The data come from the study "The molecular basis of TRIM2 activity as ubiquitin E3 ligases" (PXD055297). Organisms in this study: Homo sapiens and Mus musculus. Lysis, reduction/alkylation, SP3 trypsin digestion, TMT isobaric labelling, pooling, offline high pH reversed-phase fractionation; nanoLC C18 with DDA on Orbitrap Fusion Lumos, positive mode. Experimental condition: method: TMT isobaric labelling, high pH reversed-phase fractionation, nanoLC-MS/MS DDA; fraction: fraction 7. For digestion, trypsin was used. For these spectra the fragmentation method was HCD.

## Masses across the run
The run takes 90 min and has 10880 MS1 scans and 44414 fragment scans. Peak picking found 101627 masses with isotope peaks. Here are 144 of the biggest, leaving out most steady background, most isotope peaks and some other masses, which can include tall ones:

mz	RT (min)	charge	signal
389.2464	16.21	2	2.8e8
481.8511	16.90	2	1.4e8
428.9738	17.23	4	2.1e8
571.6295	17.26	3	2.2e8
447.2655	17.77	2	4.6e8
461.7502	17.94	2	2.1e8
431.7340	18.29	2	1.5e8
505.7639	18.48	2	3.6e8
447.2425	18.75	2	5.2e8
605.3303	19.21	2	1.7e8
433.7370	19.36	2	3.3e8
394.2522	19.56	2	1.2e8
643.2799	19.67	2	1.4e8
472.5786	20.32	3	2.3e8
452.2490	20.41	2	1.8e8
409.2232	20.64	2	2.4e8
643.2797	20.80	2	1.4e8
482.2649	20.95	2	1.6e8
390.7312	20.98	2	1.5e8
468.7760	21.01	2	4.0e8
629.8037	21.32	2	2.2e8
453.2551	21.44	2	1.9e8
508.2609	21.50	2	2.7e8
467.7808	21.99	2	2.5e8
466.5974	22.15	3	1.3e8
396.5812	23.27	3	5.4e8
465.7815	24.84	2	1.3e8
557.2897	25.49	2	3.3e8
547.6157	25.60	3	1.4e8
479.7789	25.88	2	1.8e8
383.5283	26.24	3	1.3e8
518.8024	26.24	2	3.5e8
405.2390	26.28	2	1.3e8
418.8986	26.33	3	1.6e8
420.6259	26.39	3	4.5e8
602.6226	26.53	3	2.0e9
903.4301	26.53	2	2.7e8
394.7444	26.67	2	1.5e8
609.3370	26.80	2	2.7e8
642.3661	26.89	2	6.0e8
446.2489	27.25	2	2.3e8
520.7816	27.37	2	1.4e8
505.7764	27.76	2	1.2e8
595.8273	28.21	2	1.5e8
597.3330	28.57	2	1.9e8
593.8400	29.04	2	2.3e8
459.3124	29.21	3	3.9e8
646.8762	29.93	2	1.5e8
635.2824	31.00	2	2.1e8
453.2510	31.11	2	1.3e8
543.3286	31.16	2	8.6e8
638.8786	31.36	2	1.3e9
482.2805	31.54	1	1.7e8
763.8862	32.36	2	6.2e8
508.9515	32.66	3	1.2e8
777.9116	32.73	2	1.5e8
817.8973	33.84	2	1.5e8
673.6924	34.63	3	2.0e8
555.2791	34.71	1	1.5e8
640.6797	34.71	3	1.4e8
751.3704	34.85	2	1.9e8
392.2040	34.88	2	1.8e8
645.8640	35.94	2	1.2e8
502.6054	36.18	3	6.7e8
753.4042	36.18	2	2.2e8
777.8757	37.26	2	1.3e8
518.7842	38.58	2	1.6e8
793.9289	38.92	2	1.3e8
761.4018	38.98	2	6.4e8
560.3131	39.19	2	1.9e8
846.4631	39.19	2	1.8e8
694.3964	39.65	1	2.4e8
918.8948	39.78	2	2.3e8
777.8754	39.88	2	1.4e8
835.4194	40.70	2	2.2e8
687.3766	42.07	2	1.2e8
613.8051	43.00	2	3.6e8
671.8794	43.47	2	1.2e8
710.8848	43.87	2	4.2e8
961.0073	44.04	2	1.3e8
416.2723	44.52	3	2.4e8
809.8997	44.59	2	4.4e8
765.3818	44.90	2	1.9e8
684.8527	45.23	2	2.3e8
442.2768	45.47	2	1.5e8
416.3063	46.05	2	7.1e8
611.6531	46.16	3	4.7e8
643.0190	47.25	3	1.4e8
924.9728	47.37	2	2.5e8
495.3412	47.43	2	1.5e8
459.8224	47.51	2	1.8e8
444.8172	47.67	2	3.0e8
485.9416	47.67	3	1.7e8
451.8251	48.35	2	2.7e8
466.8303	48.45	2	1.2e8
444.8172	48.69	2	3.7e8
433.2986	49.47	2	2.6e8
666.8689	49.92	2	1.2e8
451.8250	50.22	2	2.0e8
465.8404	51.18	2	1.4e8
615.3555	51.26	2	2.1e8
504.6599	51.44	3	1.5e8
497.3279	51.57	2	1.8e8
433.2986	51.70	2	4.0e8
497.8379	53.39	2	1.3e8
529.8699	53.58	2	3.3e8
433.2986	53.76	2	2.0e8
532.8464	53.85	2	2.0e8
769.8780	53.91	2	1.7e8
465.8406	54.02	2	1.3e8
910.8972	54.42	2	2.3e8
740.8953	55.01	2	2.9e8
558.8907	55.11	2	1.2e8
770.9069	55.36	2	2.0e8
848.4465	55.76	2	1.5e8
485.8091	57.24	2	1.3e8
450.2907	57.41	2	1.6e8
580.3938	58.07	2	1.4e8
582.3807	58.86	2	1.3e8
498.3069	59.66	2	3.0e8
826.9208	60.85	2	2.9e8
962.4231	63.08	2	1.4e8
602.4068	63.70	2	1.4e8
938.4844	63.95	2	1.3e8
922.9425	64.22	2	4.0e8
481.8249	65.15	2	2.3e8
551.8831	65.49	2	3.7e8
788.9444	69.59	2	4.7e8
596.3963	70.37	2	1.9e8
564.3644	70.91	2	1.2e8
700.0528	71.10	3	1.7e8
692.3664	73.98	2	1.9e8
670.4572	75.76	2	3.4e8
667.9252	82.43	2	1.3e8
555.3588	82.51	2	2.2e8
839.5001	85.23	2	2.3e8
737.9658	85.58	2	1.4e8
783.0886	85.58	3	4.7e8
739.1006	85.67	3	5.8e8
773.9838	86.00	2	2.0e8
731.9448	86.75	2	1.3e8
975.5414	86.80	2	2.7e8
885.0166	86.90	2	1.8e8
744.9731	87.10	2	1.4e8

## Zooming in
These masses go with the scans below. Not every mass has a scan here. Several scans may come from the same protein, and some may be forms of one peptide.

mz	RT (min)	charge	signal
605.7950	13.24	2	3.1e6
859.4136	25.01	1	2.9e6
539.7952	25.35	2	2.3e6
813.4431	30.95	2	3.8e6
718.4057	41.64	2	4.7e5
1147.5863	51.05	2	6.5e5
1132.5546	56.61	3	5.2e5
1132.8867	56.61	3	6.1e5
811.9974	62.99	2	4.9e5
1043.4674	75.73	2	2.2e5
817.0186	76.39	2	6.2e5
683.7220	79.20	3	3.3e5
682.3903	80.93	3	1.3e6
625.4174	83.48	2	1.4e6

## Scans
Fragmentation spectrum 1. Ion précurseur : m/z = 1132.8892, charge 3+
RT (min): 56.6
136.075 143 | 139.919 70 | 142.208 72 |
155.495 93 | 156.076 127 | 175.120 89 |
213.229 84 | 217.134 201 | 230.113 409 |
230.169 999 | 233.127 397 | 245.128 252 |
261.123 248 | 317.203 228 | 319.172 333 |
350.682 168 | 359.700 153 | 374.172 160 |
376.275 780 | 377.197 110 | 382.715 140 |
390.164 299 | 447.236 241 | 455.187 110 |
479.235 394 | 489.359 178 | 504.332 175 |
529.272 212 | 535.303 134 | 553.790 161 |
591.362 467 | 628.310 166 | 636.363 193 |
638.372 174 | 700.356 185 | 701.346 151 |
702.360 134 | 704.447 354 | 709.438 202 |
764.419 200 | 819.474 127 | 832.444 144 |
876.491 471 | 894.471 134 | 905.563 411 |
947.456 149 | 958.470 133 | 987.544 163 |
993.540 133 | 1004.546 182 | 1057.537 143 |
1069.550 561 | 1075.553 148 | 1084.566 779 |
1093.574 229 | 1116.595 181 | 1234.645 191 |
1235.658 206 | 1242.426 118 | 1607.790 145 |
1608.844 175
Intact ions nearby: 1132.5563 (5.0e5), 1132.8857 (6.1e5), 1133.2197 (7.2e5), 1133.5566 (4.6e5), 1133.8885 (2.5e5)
Explained peaks:
- y1, 376.275
- y2, 504.332
- y3, 591.362
- y4, 704.447
- y5, 819.474
- y6, 876.491
- y7, 1004.546
- b1, 317.203
- b4, 700.356
- b4++, 350.682
- b6++, 479.235
- y7-NH3, 987.544
- b4-CH4SO, 636.363
- b5-CH4SO, 764.419
- a3, 535.303
- internal-EPF, 374.172
- internal-EPY, 390.164
- imm. Y, 136.075
- intact tag, 230.169
Peptide call: [TMT6plex]-SM[Oxidation]VHQEVNTEPYEPFETQQGDLSQK[TMT6plex] as its M+1 isotope
ID confidence: 0.80
Also possible: [TMT6plex]-SM[Oxidation]VHQEVNTEPYEPFETQ[Deamidated]QGDLSQK[TMT6plex] (confidence 0.10)
From: E3 ubiquitin-protein ligase TTC3 (Ttc3, O88196)

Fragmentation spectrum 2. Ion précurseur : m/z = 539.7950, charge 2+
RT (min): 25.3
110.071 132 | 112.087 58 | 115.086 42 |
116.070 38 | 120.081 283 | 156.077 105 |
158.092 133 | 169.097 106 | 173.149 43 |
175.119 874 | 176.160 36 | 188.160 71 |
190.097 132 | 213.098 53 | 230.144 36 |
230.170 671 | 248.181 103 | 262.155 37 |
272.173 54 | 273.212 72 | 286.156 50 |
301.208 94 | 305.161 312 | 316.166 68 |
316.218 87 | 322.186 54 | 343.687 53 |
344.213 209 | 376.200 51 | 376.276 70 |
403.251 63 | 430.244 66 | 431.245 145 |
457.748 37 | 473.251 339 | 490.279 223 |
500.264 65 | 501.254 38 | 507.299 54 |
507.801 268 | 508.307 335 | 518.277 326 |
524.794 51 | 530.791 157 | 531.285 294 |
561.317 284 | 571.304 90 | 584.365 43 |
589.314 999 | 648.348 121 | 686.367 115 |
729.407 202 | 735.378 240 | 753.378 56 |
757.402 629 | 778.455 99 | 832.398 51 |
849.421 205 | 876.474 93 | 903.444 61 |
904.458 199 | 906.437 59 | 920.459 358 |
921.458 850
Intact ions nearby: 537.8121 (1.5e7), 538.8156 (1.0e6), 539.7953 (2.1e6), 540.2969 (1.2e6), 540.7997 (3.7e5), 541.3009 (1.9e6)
Explained peaks:
- y1, 175.119
- y2, 322.186
- y4, 490.279
- y5, 561.317
- y6, 648.348
- y7, 735.378
- b1, 344.213
- b2, 431.245
- b3, 518.277
- b4, 589.314
- b5, 686.367
- b6, 757.402
- y1-NH3, 158.092
- y2-NH3, 305.161
- y3-NH3, 376.200
- y4-NH3, 473.251
- y6-NH3++, 316.166
- b3-H2O, 500.264
- b3-NH3, 501.254
- b4-H2O, 571.304
- a1, 316.218
- a2, 403.251
- a6, 729.407
- p-H2O++, 530.791
- p-NH3++, 531.285
- internal-AP, 169.097
- imm. R-NH3, 112.087
- imm. F, 120.081
- intact tag, 230.170
Peptide call: [TMT6plex]-NSSAPAFR
ID confidence: 0.99
Also possible: nothing close
From: E3 ubiquitin-protein ligase TTC3 (Ttc3, O88196)

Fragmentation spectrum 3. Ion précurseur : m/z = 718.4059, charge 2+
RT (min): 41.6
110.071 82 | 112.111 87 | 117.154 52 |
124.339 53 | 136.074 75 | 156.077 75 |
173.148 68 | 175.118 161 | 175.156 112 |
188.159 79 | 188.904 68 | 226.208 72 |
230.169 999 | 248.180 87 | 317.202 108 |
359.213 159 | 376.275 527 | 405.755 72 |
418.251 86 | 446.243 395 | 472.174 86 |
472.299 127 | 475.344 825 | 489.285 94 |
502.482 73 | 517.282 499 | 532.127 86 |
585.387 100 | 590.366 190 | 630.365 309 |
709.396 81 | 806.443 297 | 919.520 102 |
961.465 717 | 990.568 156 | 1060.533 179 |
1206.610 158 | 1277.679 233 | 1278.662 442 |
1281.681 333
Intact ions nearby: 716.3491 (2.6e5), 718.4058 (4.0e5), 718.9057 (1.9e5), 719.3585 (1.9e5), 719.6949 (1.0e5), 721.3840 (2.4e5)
Explained peaks:
- y1, 376.275
- y2, 475.344
- y3, 590.366
- y5, 806.443
- y6, 919.520
- y7, 990.568
- b1, 317.202
- b2, 446.243
- b3, 517.282
- b4, 630.365
- b7, 961.465
- b8, 1060.533
- a2, 418.251
- a3, 489.285
- p-H2O++, 709.396
- intact tag, 230.169
Peptide call: [TMT6plex]-SEALSEDVK[TMT6plex]
ID confidence: 0.99
Also possible: nothing close
From: E3 ubiquitin-protein ligase TTC3 (Ttc3, O88196)

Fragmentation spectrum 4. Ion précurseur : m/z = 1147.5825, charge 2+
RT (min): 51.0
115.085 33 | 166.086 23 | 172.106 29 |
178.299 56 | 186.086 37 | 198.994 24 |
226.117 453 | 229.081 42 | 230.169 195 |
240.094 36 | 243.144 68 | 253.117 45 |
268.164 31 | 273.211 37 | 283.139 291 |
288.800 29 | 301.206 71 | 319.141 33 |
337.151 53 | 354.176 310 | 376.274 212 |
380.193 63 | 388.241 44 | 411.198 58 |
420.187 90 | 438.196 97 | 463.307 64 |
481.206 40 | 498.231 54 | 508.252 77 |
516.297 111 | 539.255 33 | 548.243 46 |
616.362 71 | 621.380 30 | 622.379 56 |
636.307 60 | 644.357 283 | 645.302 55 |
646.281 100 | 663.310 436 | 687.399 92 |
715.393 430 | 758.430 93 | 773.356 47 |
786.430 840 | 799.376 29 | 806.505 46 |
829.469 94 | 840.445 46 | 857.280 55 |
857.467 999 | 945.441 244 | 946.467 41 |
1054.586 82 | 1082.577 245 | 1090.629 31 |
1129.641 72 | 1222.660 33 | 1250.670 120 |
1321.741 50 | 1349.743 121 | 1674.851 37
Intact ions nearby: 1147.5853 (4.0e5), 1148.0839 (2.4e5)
Explained peaks:
- y1, 166.086
- y2, 253.117
- y4, 438.196
- y6, 663.310
- y9, 945.441
- b1, 301.206
- b2, 388.241
- b3, 516.297
- b4, 644.357
- b5, 715.393
- b6, 786.430
- b7, 857.467
- b9, 1082.577
- b11, 1250.670
- b12, 1349.743
- y4-H2O, 420.187
- y5-H2O, 548.243
- y6-H2O, 645.302
- y6-NH3, 646.281
- y7-H2O, 773.356
- b7-NH3, 840.445
- a1, 273.211
- a4, 616.362
- a5, 687.399
- a6, 758.430
- a7, 829.469
- a9, 1054.586
- a12, 1321.741
- internal-GQ, 186.086
- internal-PQ, 226.117
- internal-PAV, 268.164
- internal-PGQ, 283.139
- internal-QPQ, 354.176
- internal-PGQP, 380.193
- internal-GQPQ, 411.198
- internal-PQQGS, 498.231
- internal-PGQPQ, 508.252
- internal-PGQPQQ, 636.307
- intact tag, 230.169
Peptide call: [TMT6plex]-ASQQAAAPQPAVPGQPQQGSF
ID confidence: 0.90
Also possible: nothing close
From: Zinc finger CCCH domain-containing protein 18 (Zc3h18, Q0P678)

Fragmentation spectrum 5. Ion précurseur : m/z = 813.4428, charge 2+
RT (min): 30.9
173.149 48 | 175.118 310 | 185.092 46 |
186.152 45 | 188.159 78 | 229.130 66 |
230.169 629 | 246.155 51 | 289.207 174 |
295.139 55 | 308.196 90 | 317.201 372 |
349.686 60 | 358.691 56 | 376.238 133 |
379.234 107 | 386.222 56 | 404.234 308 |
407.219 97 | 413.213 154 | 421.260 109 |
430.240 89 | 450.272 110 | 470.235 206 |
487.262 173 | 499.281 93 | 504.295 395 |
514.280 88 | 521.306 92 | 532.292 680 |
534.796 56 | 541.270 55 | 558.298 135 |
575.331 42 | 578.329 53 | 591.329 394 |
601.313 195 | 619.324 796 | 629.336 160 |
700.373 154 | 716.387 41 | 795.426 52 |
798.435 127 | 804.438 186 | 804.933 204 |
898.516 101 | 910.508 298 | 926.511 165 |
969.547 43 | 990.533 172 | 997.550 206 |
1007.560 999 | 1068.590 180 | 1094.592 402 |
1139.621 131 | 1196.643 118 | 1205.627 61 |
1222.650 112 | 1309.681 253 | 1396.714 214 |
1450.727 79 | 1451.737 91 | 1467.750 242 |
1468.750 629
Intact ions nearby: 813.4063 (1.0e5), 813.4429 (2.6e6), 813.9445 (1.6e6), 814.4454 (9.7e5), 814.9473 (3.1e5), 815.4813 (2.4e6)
Explained peaks:
- y1, 175.118
- y2, 246.155
- y4, 430.240
- y5, 487.262
- y6, 558.298
- y7, 629.336
- y8, 700.373
- y10, 910.508
- y11, 1007.560
- y12, 1094.592
- y13, 1222.650
- y14, 1309.681
- b1, 317.201
- b2, 404.234
- b3, 532.292
- b4, 619.324
- b7, 926.511
- b8, 997.550
- b9, 1068.590
- b10, 1139.621
- b11, 1196.643
- y2-NH3, 229.130
- y4-NH3, 413.213
- y5-NH3, 470.235
- y6-NH3, 541.270
- y11-NH3, 990.533
- y13-NH3, 1205.627
- b2-H2O, 386.222
- b3-H2O, 514.280
- b4-H2O, 601.313
- b6-H2O, 795.426
- a1, 289.207
- a2, 376.238
- a4, 591.329
- a7, 898.516
- p-H2O++, 804.438
- p-NH3++, 804.933
- internal-SP, 185.092
- internal-PPL, 308.196
- internal-PPLA, 379.234
- internal-PPLAA, 450.272
- internal-PPLAAA, 521.306
- intact tag, 230.169
Peptide call: [TMT6plex]-SSQSPPLAAAGPSAR
ID confidence: 0.99
Also possible: nothing close
From: E3 ubiquitin-protein ligase TTC3 (Ttc3, O88196)

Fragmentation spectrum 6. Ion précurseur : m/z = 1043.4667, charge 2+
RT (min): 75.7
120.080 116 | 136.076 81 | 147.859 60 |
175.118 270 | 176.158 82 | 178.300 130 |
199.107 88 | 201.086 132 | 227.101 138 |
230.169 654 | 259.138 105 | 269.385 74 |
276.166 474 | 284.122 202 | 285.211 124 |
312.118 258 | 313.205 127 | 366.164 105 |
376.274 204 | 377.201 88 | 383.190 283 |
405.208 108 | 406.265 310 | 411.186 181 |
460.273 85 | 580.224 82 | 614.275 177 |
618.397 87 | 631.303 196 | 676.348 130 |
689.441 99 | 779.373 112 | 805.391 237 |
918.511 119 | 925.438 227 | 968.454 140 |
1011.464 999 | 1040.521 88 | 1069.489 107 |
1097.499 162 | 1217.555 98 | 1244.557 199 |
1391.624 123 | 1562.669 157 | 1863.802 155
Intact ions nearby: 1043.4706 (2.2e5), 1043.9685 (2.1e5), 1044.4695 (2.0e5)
Explained peaks:
- y1, 175.118
- y2, 276.166
- y3, 405.208
- y5, 631.303
- y7, 925.438
- y12, 1562.669
- b1, 377.201
- y2-NH3, 259.138
- y5-NH3, 614.275
- b2-CH4SO, 460.273
- b4-CH4SO, 676.348
- b5-CH4SO, 805.391
- b6-CH4SO, 968.454
- b7-CH4SO, 1097.499
- b8-CH4SO, 1244.557
- b9-CH4SO, 1391.624
- p-CH4SO++, 1011.464
- imm. F, 120.080
- imm. Y, 136.076
- intact tag, 230.169
Peptide call: [TMT6plex]-M[Oxidation]FSEEYEFFPEETR
ID confidence: 0.99
Also possible: nothing close
From: E3 ubiquitin-protein ligase TTC3 (Ttc3, O88196)

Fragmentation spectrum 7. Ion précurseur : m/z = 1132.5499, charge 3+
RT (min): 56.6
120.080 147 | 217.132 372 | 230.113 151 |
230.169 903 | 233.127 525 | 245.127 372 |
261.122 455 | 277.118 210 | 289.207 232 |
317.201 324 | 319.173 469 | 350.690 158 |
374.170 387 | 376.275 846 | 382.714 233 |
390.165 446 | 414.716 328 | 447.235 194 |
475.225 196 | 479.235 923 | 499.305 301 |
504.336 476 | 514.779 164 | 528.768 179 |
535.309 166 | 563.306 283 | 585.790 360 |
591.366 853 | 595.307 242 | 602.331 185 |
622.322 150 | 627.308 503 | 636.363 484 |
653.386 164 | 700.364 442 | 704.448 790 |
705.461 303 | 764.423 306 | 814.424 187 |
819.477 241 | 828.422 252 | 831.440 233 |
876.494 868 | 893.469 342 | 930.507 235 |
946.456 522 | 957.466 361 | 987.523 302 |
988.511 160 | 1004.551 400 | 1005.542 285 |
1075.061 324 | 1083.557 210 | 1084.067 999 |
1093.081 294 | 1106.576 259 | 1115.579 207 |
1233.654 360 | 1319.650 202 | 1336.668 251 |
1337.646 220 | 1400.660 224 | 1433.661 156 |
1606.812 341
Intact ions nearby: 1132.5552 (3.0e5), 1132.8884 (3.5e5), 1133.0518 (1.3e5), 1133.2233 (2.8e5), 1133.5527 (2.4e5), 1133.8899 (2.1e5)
Explained peaks:
- y1, 376.275
- y2, 504.336
- y3, 591.366
- y4, 704.448
- y5, 819.477
- y6, 876.494
- y7, 1004.551
- y9, 1233.654
- y12, 1606.812
- b1, 317.201
- b3, 563.306
- b4, 700.364
- b4++, 350.690
- b5, 828.422
- b5++, 414.716
- b6, 957.466
- b6++, 479.235
- b7++, 528.768
- b8++, 585.790
- b10, 1400.660
- y7-NH3, 987.523
- y8-NH3, 1115.579
- b3-CH4SO, 499.305
- b4-CH4SO, 636.363
- b5-CH4SO, 764.423
- b6-CH4SO, 893.469
- b8-CH4SO, 1106.576
- b9-H2O++, 627.308
- b10-CH4SO, 1336.668
- a1, 289.207
- a3, 535.309
- internal-PF-CO, 217.132
- internal-TQ, 230.113
- internal-PY-CO, 233.127
- internal-PF, 245.127
- internal-PY, 261.122
- internal-FE, 277.118
- internal-EPF, 374.170
- internal-EPY, 390.165
- imm. F, 120.080
- intact tag, 230.169
Peptide call: [TMT6plex]-SM[Oxidation]VHQEVNTEPYEPFETQQGDLSQK[TMT6plex]
ID confidence: 0.99
Also possible: nothing close
From: E3 ubiquitin-protein ligase TTC3 (Ttc3, O88196)

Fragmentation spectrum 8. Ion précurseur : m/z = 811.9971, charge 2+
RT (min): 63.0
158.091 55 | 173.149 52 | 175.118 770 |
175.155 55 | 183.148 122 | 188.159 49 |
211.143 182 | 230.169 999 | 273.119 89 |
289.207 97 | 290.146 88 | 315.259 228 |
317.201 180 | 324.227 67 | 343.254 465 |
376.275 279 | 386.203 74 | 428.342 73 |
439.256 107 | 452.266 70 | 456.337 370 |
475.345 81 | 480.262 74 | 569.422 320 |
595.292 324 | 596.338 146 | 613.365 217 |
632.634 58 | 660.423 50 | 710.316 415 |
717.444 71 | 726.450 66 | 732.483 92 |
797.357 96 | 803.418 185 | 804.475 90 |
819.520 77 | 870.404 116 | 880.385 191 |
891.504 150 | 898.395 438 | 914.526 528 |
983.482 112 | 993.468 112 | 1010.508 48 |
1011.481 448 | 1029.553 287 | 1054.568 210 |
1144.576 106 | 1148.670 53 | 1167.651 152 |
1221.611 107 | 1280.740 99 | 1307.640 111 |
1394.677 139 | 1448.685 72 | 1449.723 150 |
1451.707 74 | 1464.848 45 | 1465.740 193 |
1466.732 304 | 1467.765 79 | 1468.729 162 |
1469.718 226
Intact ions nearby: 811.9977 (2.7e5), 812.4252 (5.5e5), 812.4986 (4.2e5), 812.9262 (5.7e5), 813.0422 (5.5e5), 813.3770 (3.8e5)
Explained peaks:
- y1, 376.275
- y2, 475.345
- y4, 660.423
- y5, 717.444
- y6, 804.475
- y7, 891.504
- y8, 1054.568
- y9, 1167.651
- y10, 1280.740
- b1, 343.254
- b2, 456.337
- b3, 569.422
- b4, 732.483
- b5, 819.520
- a1, 315.259
- a2, 428.342
- intact tag, 230.169
Peptide call: [TMT6plex]-IIIYSSGGQVK[TMT6plex]
ID confidence: 0.99
Also possible: nothing close
From: E3 ubiquitin-protein ligase TTC3 (Ttc3, O88196)

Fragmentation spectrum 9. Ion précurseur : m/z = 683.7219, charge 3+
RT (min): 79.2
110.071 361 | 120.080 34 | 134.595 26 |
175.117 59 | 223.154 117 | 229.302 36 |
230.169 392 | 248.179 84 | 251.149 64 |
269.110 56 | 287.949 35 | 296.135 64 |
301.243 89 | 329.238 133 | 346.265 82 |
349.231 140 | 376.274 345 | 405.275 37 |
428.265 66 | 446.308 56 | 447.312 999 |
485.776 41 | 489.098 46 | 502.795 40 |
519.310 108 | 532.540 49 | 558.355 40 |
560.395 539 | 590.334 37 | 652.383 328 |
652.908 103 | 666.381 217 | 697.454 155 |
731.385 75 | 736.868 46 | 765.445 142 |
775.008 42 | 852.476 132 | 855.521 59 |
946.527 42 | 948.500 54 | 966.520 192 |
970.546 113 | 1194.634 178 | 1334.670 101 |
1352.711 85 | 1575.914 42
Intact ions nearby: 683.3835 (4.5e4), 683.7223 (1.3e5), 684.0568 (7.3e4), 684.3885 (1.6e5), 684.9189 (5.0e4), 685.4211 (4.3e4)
Explained peaks:
- y1, 376.274
- y2, 447.312
- y3, 560.395
- y4, 697.454
- y4++, 349.231
- y6, 855.521
- y6++, 428.265
- y7, 970.546
- y7++, 485.776
- b1, 329.238
- b2, 519.310
- b3, 666.381
- b4, 765.445
- b5, 852.476
- b6, 966.520
- b8, 1194.634
- b10, 1352.711
- y9-H2O++, 590.334
- b6-H2O, 948.500
- b11-NH3++, 736.868
- a1, 301.243
- internal-HI-CO, 223.154
- internal-HI, 251.149
- internal-GTH, 296.135
- imm. H, 110.071
- imm. F, 120.080
- intact tag, 230.169
Peptide call: [TMT6plex]-VW[Trp->Kynurenin]FVSNIDGTHIAK[TMT6plex]
ID confidence: 0.90
Also possible: nothing close
From: Glucose-6-phosphate isomerase (Gpi, P06745)

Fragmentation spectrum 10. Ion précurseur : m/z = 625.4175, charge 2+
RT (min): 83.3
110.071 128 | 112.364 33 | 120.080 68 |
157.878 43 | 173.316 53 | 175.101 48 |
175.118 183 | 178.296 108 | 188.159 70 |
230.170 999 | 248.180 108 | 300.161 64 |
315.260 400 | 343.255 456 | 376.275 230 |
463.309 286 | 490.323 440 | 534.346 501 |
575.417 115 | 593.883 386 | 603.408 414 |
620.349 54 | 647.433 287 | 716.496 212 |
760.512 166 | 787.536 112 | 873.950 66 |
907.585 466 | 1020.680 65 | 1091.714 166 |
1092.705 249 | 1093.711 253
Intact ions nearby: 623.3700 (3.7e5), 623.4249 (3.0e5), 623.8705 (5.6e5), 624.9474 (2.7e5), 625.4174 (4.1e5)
Explained peaks:
- y1, 376.275
- y2, 463.309
- y3, 534.346
- y4, 647.433
- y5, 760.512
- y6, 907.585
- b1, 343.255
- b2, 490.323
- b3, 603.408
- b4, 716.496
- b5, 787.536
- a1, 315.260
- a3, 575.417
- imm. F, 120.080
- intact tag, 230.170
Peptide call: [TMT6plex]-LFIIASK[TMT6plex]
ID confidence: 0.90
Also possible: [TMT6plex]-IFLIASK[TMT6plex] (confidence 0.10)
From: Glucose-6-phosphate isomerase (Gpi, P06745) (or a close relative)

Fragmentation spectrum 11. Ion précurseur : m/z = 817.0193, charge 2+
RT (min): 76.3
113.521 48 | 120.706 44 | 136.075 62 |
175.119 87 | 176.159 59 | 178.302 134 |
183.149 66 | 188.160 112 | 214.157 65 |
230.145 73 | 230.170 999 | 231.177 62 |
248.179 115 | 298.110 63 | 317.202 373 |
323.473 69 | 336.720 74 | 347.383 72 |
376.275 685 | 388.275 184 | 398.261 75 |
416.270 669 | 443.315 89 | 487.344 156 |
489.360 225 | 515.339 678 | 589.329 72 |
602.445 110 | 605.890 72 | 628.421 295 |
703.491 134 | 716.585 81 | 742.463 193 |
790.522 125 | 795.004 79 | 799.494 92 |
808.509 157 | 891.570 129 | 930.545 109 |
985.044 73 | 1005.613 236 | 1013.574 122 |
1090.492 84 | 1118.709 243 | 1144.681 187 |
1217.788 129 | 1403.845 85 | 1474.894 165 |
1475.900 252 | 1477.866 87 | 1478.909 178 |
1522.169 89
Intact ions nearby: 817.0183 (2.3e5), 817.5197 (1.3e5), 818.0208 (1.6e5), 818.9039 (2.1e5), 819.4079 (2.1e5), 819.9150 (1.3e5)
Explained peaks:
- y1, 376.275
- y2, 489.360
- y3, 602.445
- y4, 703.491
- y5, 790.522
- y6, 891.570
- y7, 1005.613
- b1, 317.202
- b2, 416.270
- b3, 515.339
- b4, 628.421
- b5, 742.463
- b7, 930.545
- b9, 1144.681
- b2-H2O, 398.261
- b8-H2O, 1013.574
- a2, 388.275
- a3, 487.344
- p-NH3++, 808.509
- intact tag, 230.170
Peptide call: [TMT6plex]-SVVLNTSTLLK[TMT6plex]
ID confidence: 0.99
Also possible: nothing close
From: E3 ubiquitin-protein ligase TTC3 (Ttc3, O88196)

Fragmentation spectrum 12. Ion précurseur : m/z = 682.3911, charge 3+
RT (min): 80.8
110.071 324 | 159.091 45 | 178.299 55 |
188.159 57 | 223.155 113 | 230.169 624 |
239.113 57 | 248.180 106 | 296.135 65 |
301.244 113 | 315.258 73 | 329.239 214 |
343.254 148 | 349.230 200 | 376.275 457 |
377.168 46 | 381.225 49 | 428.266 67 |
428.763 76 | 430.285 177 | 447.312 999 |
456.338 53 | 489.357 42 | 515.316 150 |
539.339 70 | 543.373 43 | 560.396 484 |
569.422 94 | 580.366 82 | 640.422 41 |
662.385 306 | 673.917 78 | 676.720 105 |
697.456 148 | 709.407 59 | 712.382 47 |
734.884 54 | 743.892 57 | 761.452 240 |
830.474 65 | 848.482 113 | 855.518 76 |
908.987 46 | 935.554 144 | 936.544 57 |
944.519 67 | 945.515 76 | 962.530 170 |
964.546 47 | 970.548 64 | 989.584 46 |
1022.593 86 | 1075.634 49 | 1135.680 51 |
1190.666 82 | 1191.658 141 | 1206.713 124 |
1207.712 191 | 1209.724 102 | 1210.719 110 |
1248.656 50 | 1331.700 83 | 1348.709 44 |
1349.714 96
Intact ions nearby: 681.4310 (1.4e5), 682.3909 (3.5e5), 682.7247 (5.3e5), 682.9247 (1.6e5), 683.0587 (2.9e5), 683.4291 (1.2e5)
Relative to scan 9, this peptide measures about 3.99 Da lighter. Shared peaks include scan 9's y1, y2, y3, y4, y4++, y6, y6++ and y7. Moved by the same mass: scan 9's b2 to 515.316, b3 to 662.385, b4 to 761.452, b5 to 848.482, b6 to 962.530.
Explained peaks:
- y1, 376.275
- y2, 447.312
- y3, 560.396
- y4, 697.456
- y4++, 349.230
- y6, 855.518
- y6++, 428.266
- y7, 970.548
- b1, 329.239
- b2, 515.316
- b3, 662.385
- b4, 761.452
- b5, 848.482
- b6, 962.530
- b10, 1348.709
- y2-NH3, 430.285
- y3-NH3, 543.373
- b5-H2O, 830.474
- b6-H2O, 944.519
- a1, 301.244
- p-NH3+++, 676.720
- internal-TH, 239.113
- internal-GTH, 296.135
- imm. H, 110.071
- imm. W, 159.091
- intact tag, 230.169
- b6-H2O isotope, 945.515
Peptide call: [TMT6plex]-VWFVSNIDGTHIAK[TMT6plex]
ID confidence: 0.99
Also possible: nothing close
From: Glucose-6-phosphate isomerase (Gpi, P06745)

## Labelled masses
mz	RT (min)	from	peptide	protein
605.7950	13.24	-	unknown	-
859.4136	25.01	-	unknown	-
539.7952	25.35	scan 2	[TMT6plex]-NSSAPAFR	Ttc3
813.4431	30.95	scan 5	[TMT6plex]-SSQSPPLAAAGPSAR	Ttc3
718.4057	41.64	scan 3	[TMT6plex]-SEALSEDVK[TMT6plex]	Ttc3
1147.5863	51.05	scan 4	[TMT6plex]-ASQQAAAPQPAVPGQPQQGSF	Zc3h18
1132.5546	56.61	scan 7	[TMT6plex]-SM[Oxidation]VHQEVNTEPYEPFETQQGDLSQK[TMT6plex]	Ttc3
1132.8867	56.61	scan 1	[TMT6plex]-SM[Oxidation]VHQEVNTEPYEPFETQQGDLSQK[TMT6plex] as its M+1 isotope (uncertain)	Ttc3
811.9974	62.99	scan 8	[TMT6plex]-IIIYSSGGQVK[TMT6plex]	Ttc3
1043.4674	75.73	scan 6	[TMT6plex]-M[Oxidation]FSEEYEFFPEETR	Ttc3
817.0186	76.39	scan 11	[TMT6plex]-SVVLNTSTLLK[TMT6plex]	Ttc3
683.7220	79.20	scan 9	[TMT6plex]-VW[Trp->Kynurenin]FVSNIDGTHIAK[TMT6plex]	Gpi
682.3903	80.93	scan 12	[TMT6plex]-VWFVSNIDGTHIAK[TMT6plex]	Gpi
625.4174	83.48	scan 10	[TMT6plex]-LFIIASK[TMT6plex]	Gpi (or a close relative)

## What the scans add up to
- Scans 1, 2, 3, 5, 6, 7, 8 and 11: 7 peptides of E3 ubiquitin-protein ligase TTC3 (Ttc3, O88196). These scans cover residues 376-383, 725-735, 833-843, 1129-1142, 1219-1227, 1455-1479 and 1900-1914 of its 1979 residues.
- Scans 9, 10 and 12: 2 peptides of Glucose-6-phosphate isomerase (Gpi, P06745). These scans cover residues 181-194 and 205-211 of its 558 residues. 1 of the peptides could also come from a close relative.